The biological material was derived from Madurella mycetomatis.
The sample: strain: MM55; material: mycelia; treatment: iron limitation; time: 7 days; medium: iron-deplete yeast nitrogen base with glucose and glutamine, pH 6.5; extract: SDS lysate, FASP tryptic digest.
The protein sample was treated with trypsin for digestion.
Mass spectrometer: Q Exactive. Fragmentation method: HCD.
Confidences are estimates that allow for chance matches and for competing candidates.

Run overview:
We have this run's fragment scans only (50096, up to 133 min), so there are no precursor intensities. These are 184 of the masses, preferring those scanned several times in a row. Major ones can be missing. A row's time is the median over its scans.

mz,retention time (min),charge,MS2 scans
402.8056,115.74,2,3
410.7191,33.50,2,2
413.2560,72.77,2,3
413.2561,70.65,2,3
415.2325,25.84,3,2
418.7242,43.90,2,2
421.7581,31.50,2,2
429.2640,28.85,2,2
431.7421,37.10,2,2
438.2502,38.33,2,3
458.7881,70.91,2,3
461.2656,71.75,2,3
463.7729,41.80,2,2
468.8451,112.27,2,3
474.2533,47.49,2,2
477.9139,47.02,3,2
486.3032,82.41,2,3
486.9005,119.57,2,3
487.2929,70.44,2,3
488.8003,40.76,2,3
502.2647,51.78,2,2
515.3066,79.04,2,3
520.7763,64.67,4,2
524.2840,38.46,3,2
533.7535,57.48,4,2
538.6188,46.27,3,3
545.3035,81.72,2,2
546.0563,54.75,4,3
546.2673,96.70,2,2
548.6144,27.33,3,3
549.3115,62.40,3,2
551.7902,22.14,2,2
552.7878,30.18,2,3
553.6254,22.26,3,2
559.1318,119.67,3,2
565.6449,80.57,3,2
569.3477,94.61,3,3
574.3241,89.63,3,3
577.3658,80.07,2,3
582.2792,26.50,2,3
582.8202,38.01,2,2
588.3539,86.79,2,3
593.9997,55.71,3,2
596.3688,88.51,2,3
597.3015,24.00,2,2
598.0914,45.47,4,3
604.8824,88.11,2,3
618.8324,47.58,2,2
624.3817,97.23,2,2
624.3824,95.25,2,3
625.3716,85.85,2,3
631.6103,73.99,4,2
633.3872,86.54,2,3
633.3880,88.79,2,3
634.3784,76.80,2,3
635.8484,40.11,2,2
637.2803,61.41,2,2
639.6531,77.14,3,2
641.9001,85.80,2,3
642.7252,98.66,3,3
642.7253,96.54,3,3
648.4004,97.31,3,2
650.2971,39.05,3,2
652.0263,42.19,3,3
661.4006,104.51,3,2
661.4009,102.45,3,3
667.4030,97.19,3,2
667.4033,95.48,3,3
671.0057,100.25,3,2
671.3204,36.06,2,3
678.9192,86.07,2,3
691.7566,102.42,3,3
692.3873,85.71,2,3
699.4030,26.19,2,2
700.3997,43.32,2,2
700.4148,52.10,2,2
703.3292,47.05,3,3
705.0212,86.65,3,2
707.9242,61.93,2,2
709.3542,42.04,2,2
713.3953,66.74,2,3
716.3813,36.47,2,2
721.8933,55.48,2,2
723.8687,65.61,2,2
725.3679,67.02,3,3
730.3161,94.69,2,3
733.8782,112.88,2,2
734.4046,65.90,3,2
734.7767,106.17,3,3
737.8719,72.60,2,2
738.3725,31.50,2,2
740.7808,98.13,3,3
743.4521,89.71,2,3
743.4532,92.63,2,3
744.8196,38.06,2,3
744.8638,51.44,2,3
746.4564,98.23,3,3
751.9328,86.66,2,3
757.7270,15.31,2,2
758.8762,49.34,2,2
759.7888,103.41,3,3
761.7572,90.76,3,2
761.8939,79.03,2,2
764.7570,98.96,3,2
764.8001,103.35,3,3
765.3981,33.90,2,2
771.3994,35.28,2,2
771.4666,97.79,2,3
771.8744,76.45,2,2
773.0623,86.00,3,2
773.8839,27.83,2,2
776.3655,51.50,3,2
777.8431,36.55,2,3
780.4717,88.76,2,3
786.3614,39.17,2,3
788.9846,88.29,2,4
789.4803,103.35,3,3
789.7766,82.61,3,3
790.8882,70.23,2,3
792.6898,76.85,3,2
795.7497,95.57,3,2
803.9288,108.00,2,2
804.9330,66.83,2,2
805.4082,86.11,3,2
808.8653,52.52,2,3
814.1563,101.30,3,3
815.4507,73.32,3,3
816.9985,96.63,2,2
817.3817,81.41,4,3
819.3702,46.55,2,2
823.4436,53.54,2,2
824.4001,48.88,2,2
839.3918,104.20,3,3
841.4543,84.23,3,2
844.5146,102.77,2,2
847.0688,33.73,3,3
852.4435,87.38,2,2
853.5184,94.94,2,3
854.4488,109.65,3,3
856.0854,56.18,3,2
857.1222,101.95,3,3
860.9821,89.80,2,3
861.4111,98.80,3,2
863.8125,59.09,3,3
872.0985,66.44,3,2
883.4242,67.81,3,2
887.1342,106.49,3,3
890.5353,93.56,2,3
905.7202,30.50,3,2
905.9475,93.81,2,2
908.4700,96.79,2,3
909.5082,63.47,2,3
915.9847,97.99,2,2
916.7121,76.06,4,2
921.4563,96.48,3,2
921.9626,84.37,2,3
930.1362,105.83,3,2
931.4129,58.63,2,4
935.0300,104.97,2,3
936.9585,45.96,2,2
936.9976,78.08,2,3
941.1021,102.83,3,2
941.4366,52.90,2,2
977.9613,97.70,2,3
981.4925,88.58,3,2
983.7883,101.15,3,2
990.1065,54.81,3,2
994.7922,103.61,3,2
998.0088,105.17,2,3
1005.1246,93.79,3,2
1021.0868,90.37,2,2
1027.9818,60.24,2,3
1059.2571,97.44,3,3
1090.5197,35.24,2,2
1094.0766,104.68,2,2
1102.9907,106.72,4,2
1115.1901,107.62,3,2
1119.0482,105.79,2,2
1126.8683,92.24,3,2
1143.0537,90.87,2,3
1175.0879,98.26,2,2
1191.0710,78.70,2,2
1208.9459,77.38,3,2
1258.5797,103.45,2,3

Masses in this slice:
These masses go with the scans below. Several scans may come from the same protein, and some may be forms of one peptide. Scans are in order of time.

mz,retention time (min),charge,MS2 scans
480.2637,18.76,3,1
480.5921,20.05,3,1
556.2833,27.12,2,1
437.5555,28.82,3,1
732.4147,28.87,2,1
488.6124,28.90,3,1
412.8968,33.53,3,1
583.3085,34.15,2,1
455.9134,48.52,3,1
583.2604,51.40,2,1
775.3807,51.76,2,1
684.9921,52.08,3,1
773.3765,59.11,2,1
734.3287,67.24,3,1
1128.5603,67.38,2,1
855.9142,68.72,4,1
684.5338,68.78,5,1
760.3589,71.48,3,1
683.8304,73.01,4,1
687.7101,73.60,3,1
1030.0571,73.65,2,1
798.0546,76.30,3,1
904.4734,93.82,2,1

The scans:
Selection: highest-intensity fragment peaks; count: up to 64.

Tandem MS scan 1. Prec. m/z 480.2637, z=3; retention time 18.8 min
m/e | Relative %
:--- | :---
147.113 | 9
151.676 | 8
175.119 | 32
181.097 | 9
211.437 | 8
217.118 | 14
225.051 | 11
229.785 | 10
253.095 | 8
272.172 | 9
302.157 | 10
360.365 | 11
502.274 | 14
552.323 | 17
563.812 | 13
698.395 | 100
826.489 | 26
Peptide call: NGSGPTVKPVQQAR
Confidence: 0.90
Competing matches: none
Source protein: Protein arg-6, mitochondrial (MMYC01_207292, A0A175VYM0)
Fragment annotation: y1+ (175.119); y4+ (502.274); y6+ (698.395); y7+ (826.489)

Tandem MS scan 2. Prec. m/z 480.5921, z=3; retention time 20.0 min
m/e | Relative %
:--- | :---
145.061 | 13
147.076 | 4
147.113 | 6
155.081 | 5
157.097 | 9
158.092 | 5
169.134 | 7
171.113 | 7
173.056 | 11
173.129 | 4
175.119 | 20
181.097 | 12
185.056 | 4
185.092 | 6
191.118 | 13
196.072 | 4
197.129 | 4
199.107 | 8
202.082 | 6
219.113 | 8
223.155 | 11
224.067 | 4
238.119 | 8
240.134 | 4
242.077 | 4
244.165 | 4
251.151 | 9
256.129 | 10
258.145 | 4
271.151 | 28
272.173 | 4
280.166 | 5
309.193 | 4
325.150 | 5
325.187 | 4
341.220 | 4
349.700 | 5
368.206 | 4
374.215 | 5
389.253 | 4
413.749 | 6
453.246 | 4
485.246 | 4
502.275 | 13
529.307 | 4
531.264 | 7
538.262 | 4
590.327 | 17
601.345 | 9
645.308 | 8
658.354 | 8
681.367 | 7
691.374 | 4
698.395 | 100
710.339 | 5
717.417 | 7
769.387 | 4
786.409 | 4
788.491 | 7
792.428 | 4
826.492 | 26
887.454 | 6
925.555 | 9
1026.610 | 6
Against scan 1, the neutral mass is about 0.99 Da heavier. Recurring here: scan 1's y1+, y4+, y6+ and y7+.
Peptide call: N(+0.98)GSGPTVKPVQQAR
Confidence: 0.90
Competing matches: none
Source protein: Protein arg-6, mitochondrial (MMYC01_207292, A0A175VYM0)
Fragment annotation: a2+ (145.061); int GP (155.081); y1-NH3+ (158.092); int PV-CO (169.134); int PT-CO (171.113); b2+ (173.056); y1+ (175.119); int PT-H2O (181.097); int PV (197.129); int PT (199.107); int GSG (202.082); int GPT-H2O (238.119); b3-H2O+ (242.077); int GPT (256.129); int PVQ (325.187); y6++ (349.700); y3+ (374.215); y7++ (413.749); int PVQQ (453.246); y4-NH3+ (485.246); y4+ (502.275); y5+ (601.345); y6-NH3+ (681.367); y6+ (698.395); y7+ (826.492); y8+ (925.555); y9+ (1026.610)

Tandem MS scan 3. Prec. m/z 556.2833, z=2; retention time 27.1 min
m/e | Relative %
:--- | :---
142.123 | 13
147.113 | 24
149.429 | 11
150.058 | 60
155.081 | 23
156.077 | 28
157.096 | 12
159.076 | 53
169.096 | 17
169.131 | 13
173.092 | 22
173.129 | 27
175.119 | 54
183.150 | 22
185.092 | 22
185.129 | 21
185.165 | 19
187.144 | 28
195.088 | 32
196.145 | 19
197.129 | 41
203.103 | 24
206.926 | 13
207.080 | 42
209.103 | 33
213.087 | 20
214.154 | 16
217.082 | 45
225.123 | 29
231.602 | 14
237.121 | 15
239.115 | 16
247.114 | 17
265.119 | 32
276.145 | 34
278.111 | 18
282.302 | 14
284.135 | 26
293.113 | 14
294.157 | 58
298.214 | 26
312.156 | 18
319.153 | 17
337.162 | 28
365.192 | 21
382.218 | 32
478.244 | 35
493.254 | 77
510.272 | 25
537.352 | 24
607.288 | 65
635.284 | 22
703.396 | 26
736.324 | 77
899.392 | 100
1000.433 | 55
Peptide call: GVHAQPLTTGM
Confidence: 0.99
Competing matches: none
Source protein: Protein arg-6, mitochondrial (MMYC01_207292, A0A175VYM0)
Fragment annotation: y1+ (150.058); b2+ (157.096); y2+ (207.080); b3-H2O+ (276.145); b3+ (294.157); int HAQ (337.162); b4+ (365.192); y9++ (478.244); b5+ (493.254); b7+ (703.396)

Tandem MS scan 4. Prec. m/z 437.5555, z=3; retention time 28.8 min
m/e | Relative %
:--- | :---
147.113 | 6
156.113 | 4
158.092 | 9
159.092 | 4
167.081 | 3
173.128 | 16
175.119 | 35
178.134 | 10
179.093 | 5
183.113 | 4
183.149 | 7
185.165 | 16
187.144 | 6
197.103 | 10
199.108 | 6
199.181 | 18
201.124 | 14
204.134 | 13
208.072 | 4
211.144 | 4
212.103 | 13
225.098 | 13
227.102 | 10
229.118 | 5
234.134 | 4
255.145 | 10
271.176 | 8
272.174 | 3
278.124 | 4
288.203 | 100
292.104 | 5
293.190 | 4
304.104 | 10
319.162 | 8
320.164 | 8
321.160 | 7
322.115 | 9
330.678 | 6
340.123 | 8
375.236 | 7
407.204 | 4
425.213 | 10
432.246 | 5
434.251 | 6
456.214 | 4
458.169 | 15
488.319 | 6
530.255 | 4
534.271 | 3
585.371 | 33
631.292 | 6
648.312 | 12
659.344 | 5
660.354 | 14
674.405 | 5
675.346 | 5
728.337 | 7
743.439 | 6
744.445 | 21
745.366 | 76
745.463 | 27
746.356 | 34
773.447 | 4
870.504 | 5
Peptide call: LLDSHPNMDLR
Confidence: 0.99
Competing matches: none
Source protein: Protein arg-6, mitochondrial (MMYC01_207292, A0A175VYM0)
Fragment annotation: y1-NH3+ (158.092); y1+ (175.119); a2+ (199.181); y2-NH3+ (271.176); y2+ (288.203); int DSH-H2O (322.115); int DSH (340.123); int PNMD (458.169); y4+ (534.271); y5-NH3+ (631.292); y5+ (648.312); y6-NH3+ (728.337); y6+ (745.366)

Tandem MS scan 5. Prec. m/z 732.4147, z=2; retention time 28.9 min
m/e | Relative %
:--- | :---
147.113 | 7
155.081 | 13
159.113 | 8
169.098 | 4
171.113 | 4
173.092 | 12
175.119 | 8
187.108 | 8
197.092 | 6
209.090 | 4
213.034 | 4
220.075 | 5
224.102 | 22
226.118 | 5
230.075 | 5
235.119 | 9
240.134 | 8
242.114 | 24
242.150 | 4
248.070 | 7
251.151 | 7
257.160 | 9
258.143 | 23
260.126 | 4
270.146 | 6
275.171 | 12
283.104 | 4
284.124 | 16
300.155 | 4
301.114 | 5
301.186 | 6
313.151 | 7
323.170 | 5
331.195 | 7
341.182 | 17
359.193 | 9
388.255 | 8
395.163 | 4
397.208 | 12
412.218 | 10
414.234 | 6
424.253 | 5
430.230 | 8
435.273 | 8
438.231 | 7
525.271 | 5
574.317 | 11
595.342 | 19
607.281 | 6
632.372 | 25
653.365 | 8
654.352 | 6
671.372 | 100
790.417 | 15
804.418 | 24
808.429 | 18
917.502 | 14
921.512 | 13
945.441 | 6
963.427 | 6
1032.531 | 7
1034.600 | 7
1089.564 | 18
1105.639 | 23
Peptide call: ATSVAIIHPGELQK
Confidence: 0.99
Competing matches: none
Source protein: Protein arg-6, mitochondrial (MMYC01_207292, A0A175VYM0)
Fragment annotation: y1+ (147.113); b2-H2O+ (155.081); int SV-CO (159.113); int SV-H2O (169.098); int VA (171.113); b2+ (173.092); int SV (187.108); int HP (235.119); b3-H2O+ (242.114); int LQ (242.150); int IH (251.151); y2-H2O+ (257.160); y2-NH3+ (258.143); b3+ (260.126); y2+ (275.171); int PGE (284.124); int GEL (300.155); a4+ (331.195); b4-H2O+ (341.182); b4+ (359.193); y3+ (388.255); int PGEL (397.208); b5-H2O+ (412.218); b5+ (430.230); int AIIH (435.273); y5+ (574.317); y6-H2O+ (653.365); y6-NH3+ (654.352); y6+ (671.372); y7-H2O+ (790.417); y7+ (808.429); y8+ (921.512); y9+ (1034.600); y10+ (1105.639)

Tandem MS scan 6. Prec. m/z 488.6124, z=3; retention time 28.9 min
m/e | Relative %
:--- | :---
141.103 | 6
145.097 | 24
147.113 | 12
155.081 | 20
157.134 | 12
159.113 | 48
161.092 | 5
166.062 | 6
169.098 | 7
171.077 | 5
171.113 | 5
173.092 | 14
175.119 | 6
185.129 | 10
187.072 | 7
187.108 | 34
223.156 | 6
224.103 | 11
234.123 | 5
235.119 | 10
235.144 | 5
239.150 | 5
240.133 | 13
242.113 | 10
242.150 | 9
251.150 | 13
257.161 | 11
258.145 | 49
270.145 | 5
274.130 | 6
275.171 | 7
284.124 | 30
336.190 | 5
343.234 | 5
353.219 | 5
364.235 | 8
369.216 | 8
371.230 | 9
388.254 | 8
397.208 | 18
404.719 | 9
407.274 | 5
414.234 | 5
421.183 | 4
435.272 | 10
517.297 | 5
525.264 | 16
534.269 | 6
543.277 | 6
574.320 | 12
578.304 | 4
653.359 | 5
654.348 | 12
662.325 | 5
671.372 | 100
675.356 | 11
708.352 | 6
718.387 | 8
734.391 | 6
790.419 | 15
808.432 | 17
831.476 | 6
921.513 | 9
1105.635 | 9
Same neutral mass as scan 5, at another charge and at about the same time. The peaks in common include that scan's y1+, y2+, y3+, y5+, y6+, y7+, y8+ and y10+.
Peptide call: ATSVAIIHPGELQK
Confidence: 0.99
Competing matches: none
Source protein: Protein arg-6, mitochondrial (MMYC01_207292, A0A175VYM0)
Fragment annotation: a2+ (145.097); y1+ (147.113); b2-H2O+ (155.081); int AI-CO (157.134); int SV-CO (159.113); int SV-H2O (169.098); int VA (171.113); b2+ (173.092); int AI (185.129); int GE (187.072); int SV (187.108); int IH-CO (223.156); int HP (235.119); b3-H2O+ (242.113); int LQ (242.150); int IH (251.150); y2-H2O+ (257.161); y2-NH3+ (258.145); y2+ (275.171); int PGE (284.124); y6++ (336.190); int IIH (364.235); y3-NH3+ (371.230); y3+ (388.254); int PGEL (397.208); y7++ (404.719); int HPGE (421.183); int AIIH (435.272); y4+ (517.297); int PGELQ (525.264); y5+ (574.320); y6-H2O+ (653.359); y6-NH3+ (654.348); y6+ (671.372); y7-H2O+ (790.419); y7+ (808.432); y8+ (921.513); y10+ (1105.635)

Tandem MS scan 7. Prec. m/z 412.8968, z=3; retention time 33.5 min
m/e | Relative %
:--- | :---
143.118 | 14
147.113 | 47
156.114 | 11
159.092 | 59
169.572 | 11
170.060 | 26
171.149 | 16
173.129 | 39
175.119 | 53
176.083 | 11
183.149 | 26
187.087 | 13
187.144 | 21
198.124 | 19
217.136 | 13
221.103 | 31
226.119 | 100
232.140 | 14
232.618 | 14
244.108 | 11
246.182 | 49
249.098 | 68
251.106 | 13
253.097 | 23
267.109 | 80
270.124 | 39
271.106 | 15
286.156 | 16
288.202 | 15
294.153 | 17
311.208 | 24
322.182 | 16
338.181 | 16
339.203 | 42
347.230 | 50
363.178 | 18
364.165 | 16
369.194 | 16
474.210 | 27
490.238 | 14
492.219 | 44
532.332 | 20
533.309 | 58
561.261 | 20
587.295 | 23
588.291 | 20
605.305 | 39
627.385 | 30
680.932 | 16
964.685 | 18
Peptide call: EHPQLVWTVK
Confidence: 0.99
Competing matches: none
Source protein: Protein arg-6, mitochondrial (MMYC01_207292, A0A175VYM0)
Fragment annotation: y1+ (147.113); imm W (159.092); int PQ-CO (198.124); int PQ (226.119); y2+ (246.182); b2-H2O+ (249.098); b2+ (267.109); int VW (286.156); b5-H2O++ (294.153); int PQL (339.203); y3+ (347.230); int HPQ (363.178); b3+ (364.165); b4-H2O+ (474.210); b4+ (492.219); y4+ (533.309); b5-H2O+ (587.295); b5+ (605.305)

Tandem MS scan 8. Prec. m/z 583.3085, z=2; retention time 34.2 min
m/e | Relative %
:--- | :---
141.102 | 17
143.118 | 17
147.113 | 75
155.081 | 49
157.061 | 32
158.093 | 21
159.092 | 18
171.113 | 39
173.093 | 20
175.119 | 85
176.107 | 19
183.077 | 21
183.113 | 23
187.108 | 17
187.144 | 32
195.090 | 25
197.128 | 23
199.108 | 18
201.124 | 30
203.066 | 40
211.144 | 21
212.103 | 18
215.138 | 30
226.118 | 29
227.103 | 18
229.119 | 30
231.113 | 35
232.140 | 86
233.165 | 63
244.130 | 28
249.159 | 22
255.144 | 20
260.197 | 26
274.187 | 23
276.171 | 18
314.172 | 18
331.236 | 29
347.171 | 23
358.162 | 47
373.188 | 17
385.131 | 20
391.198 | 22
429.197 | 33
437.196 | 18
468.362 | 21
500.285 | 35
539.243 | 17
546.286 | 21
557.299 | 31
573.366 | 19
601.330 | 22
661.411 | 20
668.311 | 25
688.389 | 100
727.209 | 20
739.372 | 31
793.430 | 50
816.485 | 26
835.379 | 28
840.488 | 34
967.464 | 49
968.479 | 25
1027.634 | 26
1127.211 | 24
Peptide call: SDFKDLEALK
Confidence: 0.99
Competing matches: none
Source protein: Protein arg-6, mitochondrial (MMYC01_207292, A0A175VYM0)
Fragment annotation: y1+ (147.113); b2+ (203.066); y2+ (260.197); y3+ (331.236); y5+ (573.366); y6+ (688.389); y7+ (816.485); b7+ (835.379)

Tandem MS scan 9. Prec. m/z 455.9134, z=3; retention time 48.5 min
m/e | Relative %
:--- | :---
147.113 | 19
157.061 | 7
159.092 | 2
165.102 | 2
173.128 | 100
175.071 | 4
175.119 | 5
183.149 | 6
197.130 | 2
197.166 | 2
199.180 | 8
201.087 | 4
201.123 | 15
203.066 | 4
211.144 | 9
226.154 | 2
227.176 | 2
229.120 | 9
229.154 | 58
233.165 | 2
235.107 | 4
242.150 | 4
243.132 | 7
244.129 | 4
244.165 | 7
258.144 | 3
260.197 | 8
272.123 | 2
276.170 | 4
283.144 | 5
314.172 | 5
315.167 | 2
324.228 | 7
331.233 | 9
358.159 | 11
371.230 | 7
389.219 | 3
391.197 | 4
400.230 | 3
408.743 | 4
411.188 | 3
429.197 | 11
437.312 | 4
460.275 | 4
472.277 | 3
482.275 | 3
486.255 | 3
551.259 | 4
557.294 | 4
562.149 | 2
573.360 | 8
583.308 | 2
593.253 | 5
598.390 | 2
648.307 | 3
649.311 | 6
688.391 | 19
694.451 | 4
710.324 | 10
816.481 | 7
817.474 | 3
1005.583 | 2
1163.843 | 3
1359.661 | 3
Compared with scan 8, the neutral mass is about 200.12 Da heavier. Recurring here: scan 8's y1+, y2+, y3+, y5+, y6+ and y7+.
Peptide call: SLSDFKDLEALK
Confidence: 0.99
Competing matches: none
Source protein: Protein arg-6, mitochondrial (MMYC01_207292, A0A175VYM0)
Fragment annotation: y1+ (147.113); a2+ (173.128); int SD-CO (175.071); int EA (201.087); b2+ (201.123); int SD (203.066); int DL (229.120); int LE (243.132); int KD (244.129); y2+ (260.197); int FK (276.170); int LEA (314.172); y3+ (331.233); int DLE (358.159); int DFK (391.197); y7-NH3++ (400.230); y7++ (408.743); int DLEA (429.197); y4+ (460.275); y8++ (482.275); int KDLE (486.255); y5+ (573.360); y10++ (583.308); y6+ (688.391); y7+ (816.481)

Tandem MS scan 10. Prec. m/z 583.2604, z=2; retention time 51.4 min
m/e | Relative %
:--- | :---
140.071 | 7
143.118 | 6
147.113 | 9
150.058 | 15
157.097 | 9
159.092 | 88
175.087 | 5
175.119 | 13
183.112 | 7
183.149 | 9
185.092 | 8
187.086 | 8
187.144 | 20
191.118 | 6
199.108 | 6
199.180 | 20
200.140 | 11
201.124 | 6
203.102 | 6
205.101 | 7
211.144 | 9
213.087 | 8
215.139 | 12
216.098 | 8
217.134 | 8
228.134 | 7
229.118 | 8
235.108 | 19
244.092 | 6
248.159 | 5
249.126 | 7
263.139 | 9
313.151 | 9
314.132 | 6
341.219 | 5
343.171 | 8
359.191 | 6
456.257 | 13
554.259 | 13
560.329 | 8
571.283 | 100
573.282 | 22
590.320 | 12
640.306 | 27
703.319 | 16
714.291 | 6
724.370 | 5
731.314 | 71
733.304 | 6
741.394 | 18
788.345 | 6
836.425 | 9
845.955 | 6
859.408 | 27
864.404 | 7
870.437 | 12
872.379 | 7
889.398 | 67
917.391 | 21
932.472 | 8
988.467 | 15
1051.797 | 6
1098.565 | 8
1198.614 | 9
Peptide call: RGEIDC(+57.02)WVM
Confidence: 0.99
Competing matches: none
Source protein: Protein arg-6, mitochondrial (MMYC01_207292, A0A175VYM0)
Fragment annotation: y1+ (150.058); imm W (159.092); y2+ (249.126); b3+ (343.171); b4+ (456.257); b5-NH3+ (554.259); b5+ (571.283); a6+ (703.319); b6-NH3+ (714.291); b6+ (731.314); a7+ (889.398); b7+ (917.391)

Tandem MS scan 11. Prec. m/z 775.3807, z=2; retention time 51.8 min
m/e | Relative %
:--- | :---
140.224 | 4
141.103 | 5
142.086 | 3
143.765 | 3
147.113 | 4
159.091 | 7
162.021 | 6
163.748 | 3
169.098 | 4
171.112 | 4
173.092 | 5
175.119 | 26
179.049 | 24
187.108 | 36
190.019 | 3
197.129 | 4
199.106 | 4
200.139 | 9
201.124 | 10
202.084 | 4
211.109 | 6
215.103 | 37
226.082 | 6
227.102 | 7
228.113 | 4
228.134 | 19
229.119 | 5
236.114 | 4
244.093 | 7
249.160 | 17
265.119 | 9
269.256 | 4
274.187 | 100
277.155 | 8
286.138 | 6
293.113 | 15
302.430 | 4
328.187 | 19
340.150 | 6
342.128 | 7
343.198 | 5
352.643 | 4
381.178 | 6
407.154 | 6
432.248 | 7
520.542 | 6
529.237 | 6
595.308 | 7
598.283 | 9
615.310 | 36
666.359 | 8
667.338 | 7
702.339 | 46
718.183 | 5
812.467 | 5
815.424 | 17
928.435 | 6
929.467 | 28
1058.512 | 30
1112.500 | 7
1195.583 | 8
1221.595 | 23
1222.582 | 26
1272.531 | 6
Peptide call: DVIYENLSPEDVR as its M+1 isotope
Confidence: 0.99
Competing matches: none
Source protein: Protein arg-6, mitochondrial (MMYC01_207292, A0A175VYM0)
Fragment annotation: y1+ (175.119); a2+ (187.108); int PE-CO (199.106); int NL-CO (200.139); int LS (201.124); b2+ (215.103); int EN-H2O (226.082); int PE (227.102); int NL (228.134); int EN (244.093); int IY-CO (249.160); int YE-CO (265.119); y2+ (274.187); int IY (277.155); int YE (293.113); b3+ (328.187); int PED (342.128); int YEN (407.154); y5-NH3+ (598.283); y5+ (615.310); y6+ (702.339); y7+ (815.424); y8+ (929.467); y9+ (1058.512)

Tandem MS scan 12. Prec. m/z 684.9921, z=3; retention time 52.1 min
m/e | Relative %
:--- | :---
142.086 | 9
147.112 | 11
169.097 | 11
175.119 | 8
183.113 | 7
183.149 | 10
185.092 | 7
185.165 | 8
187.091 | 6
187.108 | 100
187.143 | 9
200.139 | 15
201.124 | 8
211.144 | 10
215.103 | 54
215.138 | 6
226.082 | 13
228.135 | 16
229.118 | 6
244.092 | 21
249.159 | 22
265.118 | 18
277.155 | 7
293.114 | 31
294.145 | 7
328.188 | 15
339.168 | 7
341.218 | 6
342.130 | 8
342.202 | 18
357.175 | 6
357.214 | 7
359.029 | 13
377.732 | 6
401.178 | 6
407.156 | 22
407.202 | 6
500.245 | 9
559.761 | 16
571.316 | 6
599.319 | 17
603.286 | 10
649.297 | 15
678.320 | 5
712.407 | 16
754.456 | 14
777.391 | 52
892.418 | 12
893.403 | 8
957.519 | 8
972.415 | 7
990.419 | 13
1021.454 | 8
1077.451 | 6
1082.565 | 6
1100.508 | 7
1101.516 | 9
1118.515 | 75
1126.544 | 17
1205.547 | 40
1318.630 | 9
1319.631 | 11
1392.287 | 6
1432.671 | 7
Peptide call: DVIYENLSPEDVRDMEK as its M+1 isotope
Confidence: 0.99
Competing matches: none
Source protein: Protein arg-6, mitochondrial (MMYC01_207292, A0A175VYM0)
Fragment annotation: y1+ (147.112); int LS-H2O (183.113); int SP (185.092); a2+ (187.108); int NL-CO (200.139); int LS (201.124); b2+ (215.103); int EN-H2O (226.082); int NL (228.135); int EN (244.092); int IY-CO (249.159); int YE-CO (265.118); int IY (277.155); int YE (293.114); b3+ (328.188); int ENL-H2O (339.168); int PED (342.130); int ENL (357.175); int YEN (407.156); int EDVR (500.245); y9++ (559.761); y5+ (678.320); y6+ (777.391); y7+ (892.418); y8+ (1021.454); y9-H2O+ (1100.508); y9-H2O+ iso1 (1101.516); y9+ (1118.515); y10+ (1205.547); y11+ (1318.630); y11+ iso1 (1319.631); y12+ (1432.671)

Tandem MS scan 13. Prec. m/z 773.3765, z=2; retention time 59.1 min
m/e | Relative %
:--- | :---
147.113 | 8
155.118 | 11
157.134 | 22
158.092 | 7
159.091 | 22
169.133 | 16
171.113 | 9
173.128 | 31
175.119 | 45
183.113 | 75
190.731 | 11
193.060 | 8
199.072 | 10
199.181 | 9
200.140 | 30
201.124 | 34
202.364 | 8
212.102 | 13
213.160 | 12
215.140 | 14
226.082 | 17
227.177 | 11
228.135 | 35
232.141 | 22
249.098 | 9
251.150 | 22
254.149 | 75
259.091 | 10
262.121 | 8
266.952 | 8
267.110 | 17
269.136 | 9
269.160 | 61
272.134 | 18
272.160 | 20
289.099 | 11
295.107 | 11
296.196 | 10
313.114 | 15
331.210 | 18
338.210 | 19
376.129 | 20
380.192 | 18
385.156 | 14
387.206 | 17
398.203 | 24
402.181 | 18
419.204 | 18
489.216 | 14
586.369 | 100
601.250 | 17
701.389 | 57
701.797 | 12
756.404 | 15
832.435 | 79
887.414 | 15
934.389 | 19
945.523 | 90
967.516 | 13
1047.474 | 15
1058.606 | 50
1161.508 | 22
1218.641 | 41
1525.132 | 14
Peptide call: ISAINLDEEYEHL
Confidence: 0.99
Competing matches: none
Source protein: Protein arg-6, mitochondrial (MMYC01_207292, A0A175VYM0)
Fragment annotation: a2+ (173.128); b2-H2O+ (183.113); b2+ (201.124); y2-H2O+ (251.150); b3-H2O+ (254.149); y2+ (269.160); b3+ (272.160); y3-H2O+ (380.192); y3+ (398.203); y7+ (934.389); y8+ (1047.474); y9+ (1161.508)

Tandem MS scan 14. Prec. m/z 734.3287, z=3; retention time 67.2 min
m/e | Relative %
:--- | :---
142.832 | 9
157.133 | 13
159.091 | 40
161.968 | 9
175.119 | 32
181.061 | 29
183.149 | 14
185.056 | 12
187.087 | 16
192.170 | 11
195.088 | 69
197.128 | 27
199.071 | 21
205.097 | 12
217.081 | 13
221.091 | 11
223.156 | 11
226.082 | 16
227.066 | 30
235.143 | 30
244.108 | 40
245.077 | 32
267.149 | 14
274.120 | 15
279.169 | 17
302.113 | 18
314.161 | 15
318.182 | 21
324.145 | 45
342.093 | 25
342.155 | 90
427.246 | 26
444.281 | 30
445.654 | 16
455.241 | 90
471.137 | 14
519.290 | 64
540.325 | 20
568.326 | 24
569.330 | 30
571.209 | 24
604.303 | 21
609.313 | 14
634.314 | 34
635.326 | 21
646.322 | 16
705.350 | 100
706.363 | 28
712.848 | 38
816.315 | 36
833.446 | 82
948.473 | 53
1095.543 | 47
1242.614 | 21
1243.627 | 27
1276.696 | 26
Peptide call: EDDENLGWFFDKADGSVTR
Confidence: 0.99
Competing matches: none
Source protein: Protein arg-6, mitochondrial (MMYC01_207292, A0A175VYM0)
Fragment annotation: imm W (159.091); y1+ (175.119); a2+ (217.081); b2-H2O+ (227.066); b2+ (245.077); b3-H2O+ (342.093); b4-H2O+ (471.137); y5+ (519.290); y6+ (634.314); y7+ (705.350); y8+ (833.446); y9+ (948.473); y10+ (1095.543); y11+ (1242.614); y11+ iso1 (1243.627)

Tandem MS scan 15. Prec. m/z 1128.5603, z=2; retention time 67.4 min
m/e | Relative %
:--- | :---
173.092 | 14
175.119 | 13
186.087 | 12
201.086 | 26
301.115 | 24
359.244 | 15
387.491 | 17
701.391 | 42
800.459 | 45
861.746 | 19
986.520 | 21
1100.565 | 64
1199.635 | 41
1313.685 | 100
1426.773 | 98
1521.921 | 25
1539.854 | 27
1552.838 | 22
Peptide call: AETDDGQILNVNADVAAAELAR
Confidence: 0.99
Competing matches: none
Source protein: Protein arg-6, mitochondrial (MMYC01_207292, A0A175VYM0)
Fragment annotation: a2+ (173.092); y1+ (175.119); int GQ (186.087); b2+ (201.086); int DGQ (301.115); y3+ (359.244); y7+ (701.391); y8+ (800.459); y10+ (986.520); y11+ (1100.565); y12+ (1199.635); y13+ (1313.685); y14+ (1426.773); y15+ (1539.854)

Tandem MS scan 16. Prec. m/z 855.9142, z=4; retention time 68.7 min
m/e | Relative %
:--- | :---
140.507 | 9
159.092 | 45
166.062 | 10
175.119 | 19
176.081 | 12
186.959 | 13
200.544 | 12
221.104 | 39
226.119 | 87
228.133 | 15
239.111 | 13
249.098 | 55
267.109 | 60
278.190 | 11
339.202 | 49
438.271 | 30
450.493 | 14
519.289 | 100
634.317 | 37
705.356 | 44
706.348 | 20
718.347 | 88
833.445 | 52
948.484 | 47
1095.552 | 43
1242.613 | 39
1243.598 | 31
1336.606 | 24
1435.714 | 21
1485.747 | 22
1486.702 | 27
Peptide call: EHPQLVWTVKEDDENLGWFFDKADGSVTR as its M+2 isotope
Confidence: 0.85
Competing matches: something else (0.15)
Source protein: Protein arg-6, mitochondrial (MMYC01_207292, A0A175VYM0)
Fragment annotation: imm W (159.092); y1+ (175.119); int PQ (226.119); int NL (228.133); a2+ (239.111); b2-H2O+ (249.098); b2+ (267.109); int PQL (339.202); int PQLV (438.271); y5+ (519.289); y6+ (634.317); y7+ (705.356); y8+ (833.445); y9+ (948.484); y10+ (1095.552); y11+ (1242.613)

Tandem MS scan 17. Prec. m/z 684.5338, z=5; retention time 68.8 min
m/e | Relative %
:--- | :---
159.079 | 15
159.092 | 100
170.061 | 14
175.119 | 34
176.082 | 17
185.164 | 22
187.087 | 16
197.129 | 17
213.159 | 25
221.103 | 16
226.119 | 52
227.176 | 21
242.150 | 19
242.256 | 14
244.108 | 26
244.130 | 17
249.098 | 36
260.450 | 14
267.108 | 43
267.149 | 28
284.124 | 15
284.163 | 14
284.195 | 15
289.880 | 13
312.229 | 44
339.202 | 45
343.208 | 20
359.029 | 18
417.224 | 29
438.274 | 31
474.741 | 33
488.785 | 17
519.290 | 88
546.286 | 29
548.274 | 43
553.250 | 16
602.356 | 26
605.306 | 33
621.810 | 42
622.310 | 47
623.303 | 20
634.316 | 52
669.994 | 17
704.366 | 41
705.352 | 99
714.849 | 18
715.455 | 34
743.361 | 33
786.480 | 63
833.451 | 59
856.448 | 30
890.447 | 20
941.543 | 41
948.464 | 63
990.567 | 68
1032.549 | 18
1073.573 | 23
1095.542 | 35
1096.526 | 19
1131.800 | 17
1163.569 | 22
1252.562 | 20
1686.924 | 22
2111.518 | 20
Relative to scan 14, the neutral mass is about 1217.67 Da heavier. Recurring here: scan 14's y1+, y5+, y6+, y7+, y8+, y9+ and y10+.
Peptide call: EHPQLVWTVKEDDENLGWFFDKADGSVTR
Confidence: 0.99
Competing matches: none
Source protein: Protein arg-6, mitochondrial (MMYC01_207292, A0A175VYM0)
Fragment annotation: imm W (159.092); y1+ (175.119); int LV-CO (185.164); int LV (213.159); int PQ (226.119); int QL (242.150); int GW (244.108); int DK (244.130); b2-H2O+ (249.098); b2+ (267.108); int PQL (339.202); y8++ (417.224); int PQLV (438.274); y9++ (474.741); y5+ (519.290); y10++ (548.274); b5+ (605.306); y11++ (621.810); y11++ iso1 (622.310); y6+ (634.316); b6+ (704.366); y7+ (705.352); y12++ (714.849); y13++ (743.361); y8+ (833.451); b7+ (890.447); y9+ (948.464); y10+ (1095.542)

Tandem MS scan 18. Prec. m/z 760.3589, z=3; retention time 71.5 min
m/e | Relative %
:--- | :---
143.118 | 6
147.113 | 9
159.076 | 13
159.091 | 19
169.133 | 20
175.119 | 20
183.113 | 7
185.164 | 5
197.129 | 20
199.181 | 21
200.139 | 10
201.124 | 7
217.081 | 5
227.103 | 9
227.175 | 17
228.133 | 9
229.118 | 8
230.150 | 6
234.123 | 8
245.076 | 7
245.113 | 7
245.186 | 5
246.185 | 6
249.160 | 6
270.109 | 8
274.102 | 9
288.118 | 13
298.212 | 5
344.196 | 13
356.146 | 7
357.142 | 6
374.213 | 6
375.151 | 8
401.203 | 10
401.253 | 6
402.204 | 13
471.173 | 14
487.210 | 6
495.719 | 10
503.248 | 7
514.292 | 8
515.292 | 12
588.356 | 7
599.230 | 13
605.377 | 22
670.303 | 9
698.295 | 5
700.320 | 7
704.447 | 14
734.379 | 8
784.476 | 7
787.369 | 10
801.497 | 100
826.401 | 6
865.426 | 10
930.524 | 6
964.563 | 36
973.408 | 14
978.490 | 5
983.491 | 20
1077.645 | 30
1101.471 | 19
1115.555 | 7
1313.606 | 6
Peptide call: SAINLDEEYEHLMSQSWVK
Confidence: 0.90
Competing matches: none
Source protein: Protein arg-6, mitochondrial (MMYC01_207292, A0A175VYM0)
Fragment annotation: y1+ (147.113); b2+ (159.076); imm W (159.091); y2+ (246.185); y6+ (734.379); y7+ (865.426); y8+ (978.490); y9+ (1115.555)

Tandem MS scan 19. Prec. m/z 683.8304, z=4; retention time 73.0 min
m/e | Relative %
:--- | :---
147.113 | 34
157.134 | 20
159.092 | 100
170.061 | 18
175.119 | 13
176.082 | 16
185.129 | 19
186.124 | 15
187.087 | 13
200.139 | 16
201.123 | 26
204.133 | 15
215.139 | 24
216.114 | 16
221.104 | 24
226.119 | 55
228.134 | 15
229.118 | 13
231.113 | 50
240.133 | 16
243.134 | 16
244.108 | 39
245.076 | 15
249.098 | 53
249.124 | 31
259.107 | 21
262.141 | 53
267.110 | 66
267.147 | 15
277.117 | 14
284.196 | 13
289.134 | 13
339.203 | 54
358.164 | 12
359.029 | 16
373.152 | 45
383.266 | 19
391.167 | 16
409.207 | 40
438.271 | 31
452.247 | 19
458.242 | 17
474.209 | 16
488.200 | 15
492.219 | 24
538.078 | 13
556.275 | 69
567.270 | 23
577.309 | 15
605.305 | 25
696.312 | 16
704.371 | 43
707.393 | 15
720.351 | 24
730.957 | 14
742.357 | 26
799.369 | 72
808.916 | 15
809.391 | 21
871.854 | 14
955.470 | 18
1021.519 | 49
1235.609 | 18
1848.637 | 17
Compared with scan 17, this peptide measures about 686.34 Da lighter. The peaks in common include scan 17's b2+, b5+ and b6+. Moved by the same mass: that scan's y8+ to 147.113 (y1+ here), y10+ to 409.207 (y3+ here).
Peptide call: EHPQLVWTVKEDDENLGWFFDK
Confidence: 0.90
Competing matches: none
Source protein: Protein arg-6, mitochondrial (MMYC01_207292, A0A175VYM0)
Fragment annotation: y1+ (147.113); imm W (159.092); b2-H2O+ (249.098); y2+ (262.141); b2+ (267.110); int PQL (339.203); y3+ (409.207); int PQLV (438.271); b4-H2O+ (474.209); int KEDD (488.200); b4+ (492.219); y4+ (556.275); a5+ (577.309); b5+ (605.305); b6+ (704.371); y5+ (742.357); y6+ (799.369)
Probably co-isolated: EFNIALEDVSITHMTFGK [z=3] - y2+ (204.133); b2+ (277.117); y4+ (452.247); y6+ (720.351); y9+ (1021.519); y11+ (1235.609)

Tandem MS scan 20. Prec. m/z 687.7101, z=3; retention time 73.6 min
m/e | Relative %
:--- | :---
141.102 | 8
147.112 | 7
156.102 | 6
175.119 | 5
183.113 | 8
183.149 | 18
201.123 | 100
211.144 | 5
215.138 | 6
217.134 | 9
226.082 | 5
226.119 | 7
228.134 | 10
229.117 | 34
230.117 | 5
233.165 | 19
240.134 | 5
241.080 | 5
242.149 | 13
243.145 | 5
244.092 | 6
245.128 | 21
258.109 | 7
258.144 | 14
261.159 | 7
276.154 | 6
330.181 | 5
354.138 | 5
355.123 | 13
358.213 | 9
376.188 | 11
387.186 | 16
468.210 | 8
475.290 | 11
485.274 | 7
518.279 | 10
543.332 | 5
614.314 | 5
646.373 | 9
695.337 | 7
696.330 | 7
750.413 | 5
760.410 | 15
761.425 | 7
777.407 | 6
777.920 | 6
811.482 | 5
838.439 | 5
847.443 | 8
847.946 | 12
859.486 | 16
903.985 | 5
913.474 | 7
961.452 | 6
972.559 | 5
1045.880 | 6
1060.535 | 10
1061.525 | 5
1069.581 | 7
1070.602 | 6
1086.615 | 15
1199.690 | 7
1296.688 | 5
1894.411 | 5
Peptide call: DLFLQENLNLVNKLEEK as its M+2 isotope
Confidence: 0.99
Competing matches: none
Source protein: Protein arg-6, mitochondrial (MMYC01_207292, A0A175VYM0)
Fragment annotation: y1+ (147.112); a2+ (201.123); int EN-H2O (226.082); int NL (228.134); b2+ (229.117); int LF-CO (233.165); int LQ (242.149); int NK (243.145); int EN (244.092); int QE (258.109); y2-H2O+ (258.144); int LF (261.159); y2+ (276.154); b3+ (376.188); y3-H2O+ (387.186); y4+ (518.279); y5+ (646.373); y6+ (760.410); y13-NH3++ (777.407); y7+ (859.486); y8+ (972.559); y9-NH3+ (1069.581); y9+ (1086.615); y10+ (1199.690)

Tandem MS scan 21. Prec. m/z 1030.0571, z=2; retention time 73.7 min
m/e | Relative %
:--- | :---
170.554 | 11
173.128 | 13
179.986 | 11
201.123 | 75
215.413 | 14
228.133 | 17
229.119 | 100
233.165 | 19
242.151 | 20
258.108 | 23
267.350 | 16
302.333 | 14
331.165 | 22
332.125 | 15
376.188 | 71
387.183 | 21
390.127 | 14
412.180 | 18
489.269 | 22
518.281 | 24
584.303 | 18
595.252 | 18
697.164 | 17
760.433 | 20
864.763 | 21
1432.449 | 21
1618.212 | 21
Peptide call: DLFLQENLNLVNKLEEK
Confidence: 0.90
Competing matches: none
Source protein: Protein arg-6, mitochondrial (MMYC01_207292, A0A175VYM0)
Fragment annotation: a2+ (201.123); int NL (228.133); b2+ (229.119); int LQ (242.151); int QE (258.108); b3+ (376.188); y3-H2O+ (387.183); b4+ (489.269); y4+ (518.281); y6+ (760.433)

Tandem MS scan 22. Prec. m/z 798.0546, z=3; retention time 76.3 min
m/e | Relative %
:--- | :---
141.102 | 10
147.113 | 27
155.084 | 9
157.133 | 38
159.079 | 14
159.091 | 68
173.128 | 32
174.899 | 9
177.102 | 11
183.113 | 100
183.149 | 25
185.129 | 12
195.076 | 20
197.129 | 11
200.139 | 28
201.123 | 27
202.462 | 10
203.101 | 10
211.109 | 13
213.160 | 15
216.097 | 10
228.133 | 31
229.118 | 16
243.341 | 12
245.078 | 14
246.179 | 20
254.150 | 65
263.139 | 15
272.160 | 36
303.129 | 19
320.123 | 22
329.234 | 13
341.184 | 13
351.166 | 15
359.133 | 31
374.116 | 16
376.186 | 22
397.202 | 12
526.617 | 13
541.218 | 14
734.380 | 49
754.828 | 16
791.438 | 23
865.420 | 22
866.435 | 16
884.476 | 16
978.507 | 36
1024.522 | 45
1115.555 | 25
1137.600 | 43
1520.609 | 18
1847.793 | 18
Against scan 18, this peptide measures about 113.09 Da heavier. Recurring here: that scan's y1+, y2+, y6+, y7+, y8+ and y9+. Moved by the same mass: scan 18's b2+ to 272.160 (b3+ here).
Peptide call: ISAINLDEEYEHLMSQSWVK
Confidence: 0.90
Competing matches: none
Source protein: Protein arg-6, mitochondrial (MMYC01_207292, A0A175VYM0)
Fragment annotation: y1+ (147.113); int AI-CO (157.133); imm W (159.091); a2+ (173.128); b2-H2O+ (183.113); int AI (185.129); int IN-CO (200.139); b2+ (201.123); int SQ (216.097); int IN (228.133); int LD (229.118); int DE (245.078); y2+ (246.179); b3-H2O+ (254.150); b3+ (272.160); int SQS (303.129); int DEE (374.116); y6+ (734.380); y7+ (865.420); y8+ (978.507); y9+ (1115.555)

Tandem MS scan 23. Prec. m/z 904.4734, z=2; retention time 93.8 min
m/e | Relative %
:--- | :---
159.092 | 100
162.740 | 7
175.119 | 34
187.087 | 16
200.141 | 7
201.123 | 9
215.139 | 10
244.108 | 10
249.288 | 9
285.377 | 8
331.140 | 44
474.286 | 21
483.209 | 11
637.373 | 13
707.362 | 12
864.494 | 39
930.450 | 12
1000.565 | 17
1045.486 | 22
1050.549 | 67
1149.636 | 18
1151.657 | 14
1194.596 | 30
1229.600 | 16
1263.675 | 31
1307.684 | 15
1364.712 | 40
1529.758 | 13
Peptide call: SGWLTNVADNIFTTLR
Confidence: 0.99
Competing matches: none
Source protein: Protein arg-6, mitochondrial (MMYC01_207292, A0A175VYM0)
Fragment annotation: imm W (159.092); y1+ (175.119); int LT (215.139); int GW (244.108); b3+ (331.140); y5+ (637.373); y7+ (864.494); y9+ (1050.549); y10+ (1149.636); y11+ (1263.675); y12+ (1364.712)

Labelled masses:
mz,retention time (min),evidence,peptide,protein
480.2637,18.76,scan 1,NGSGPTVKPVQQAR,"Protein arg-6, mitochondrial (A0A175VYM0)"
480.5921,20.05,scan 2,N(+0.98)GSGPTVKPVQQAR,"Protein arg-6, mitochondrial (A0A175VYM0)"
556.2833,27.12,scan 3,GVHAQPLTTGM,"Protein arg-6, mitochondrial (A0A175VYM0)"
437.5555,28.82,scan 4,LLDSHPNMDLR,"Protein arg-6, mitochondrial (A0A175VYM0)"
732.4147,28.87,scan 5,ATSVAIIHPGELQK,"Protein arg-6, mitochondrial (A0A175VYM0)"
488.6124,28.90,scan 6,ATSVAIIHPGELQK,"Protein arg-6, mitochondrial (A0A175VYM0)"
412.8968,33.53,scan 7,EHPQLVWTVK,"Protein arg-6, mitochondrial (A0A175VYM0)"
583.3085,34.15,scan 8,SDFKDLEALK,"Protein arg-6, mitochondrial (A0A175VYM0)"
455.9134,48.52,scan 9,SLSDFKDLEALK,"Protein arg-6, mitochondrial (A0A175VYM0)"
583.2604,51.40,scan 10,RGEIDC(+57.02)WVM,"Protein arg-6, mitochondrial (A0A175VYM0)"
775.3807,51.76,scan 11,DVIYENLSPEDVR as its M+1 isotope,"Protein arg-6, mitochondrial (A0A175VYM0)"
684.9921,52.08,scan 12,DVIYENLSPEDVRDMEK as its M+1 isotope,"Protein arg-6, mitochondrial (A0A175VYM0)"
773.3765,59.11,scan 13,ISAINLDEEYEHL,"Protein arg-6, mitochondrial (A0A175VYM0)"
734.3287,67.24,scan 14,EDDENLGWFFDKADGSVTR,"Protein arg-6, mitochondrial (A0A175VYM0)"
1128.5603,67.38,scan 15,AETDDGQILNVNADVAAAELAR,"Protein arg-6, mitochondrial (A0A175VYM0)"
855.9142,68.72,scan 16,EHPQLVWTVKEDDENLGWFFDKADGSVTR as its M+2 isotope,"Protein arg-6, mitochondrial (A0A175VYM0)"
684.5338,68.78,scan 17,EHPQLVWTVKEDDENLGWFFDKADGSVTR,"Protein arg-6, mitochondrial (A0A175VYM0)"
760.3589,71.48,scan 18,SAINLDEEYEHLMSQSWVK,"Protein arg-6, mitochondrial (A0A175VYM0)"
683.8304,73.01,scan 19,EHPQLVWTVKEDDENLGWFFDK,"Protein arg-6, mitochondrial (A0A175VYM0)"
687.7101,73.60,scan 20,DLFLQENLNLVNKLEEK as its M+2 isotope,"Protein arg-6, mitochondrial (A0A175VYM0)"
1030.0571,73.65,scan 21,DLFLQENLNLVNKLEEK,"Protein arg-6, mitochondrial (A0A175VYM0)"
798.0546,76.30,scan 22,ISAINLDEEYEHLMSQSWVK,"Protein arg-6, mitochondrial (A0A175VYM0)"
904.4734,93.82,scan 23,SGWLTNVADNIFTTLR,"Protein arg-6, mitochondrial (A0A175VYM0)"

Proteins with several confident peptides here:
- Scans 1, 2, 3, 4, 5, 6, 7, 8, 9, 10, 11, 12, 13, 14, 15, 16, 17, 18, 19, 20, 21, 22 and 23: 19 peptides of Protein arg-6, mitochondrial (MMYC01_207292, A0A175VYM0). These scans cover residues 152-179, 220-241, 265-284, 304-317, 340-351, 412-427, 429-457, 503-516, 579-589 and 608-633 of its 879 residues.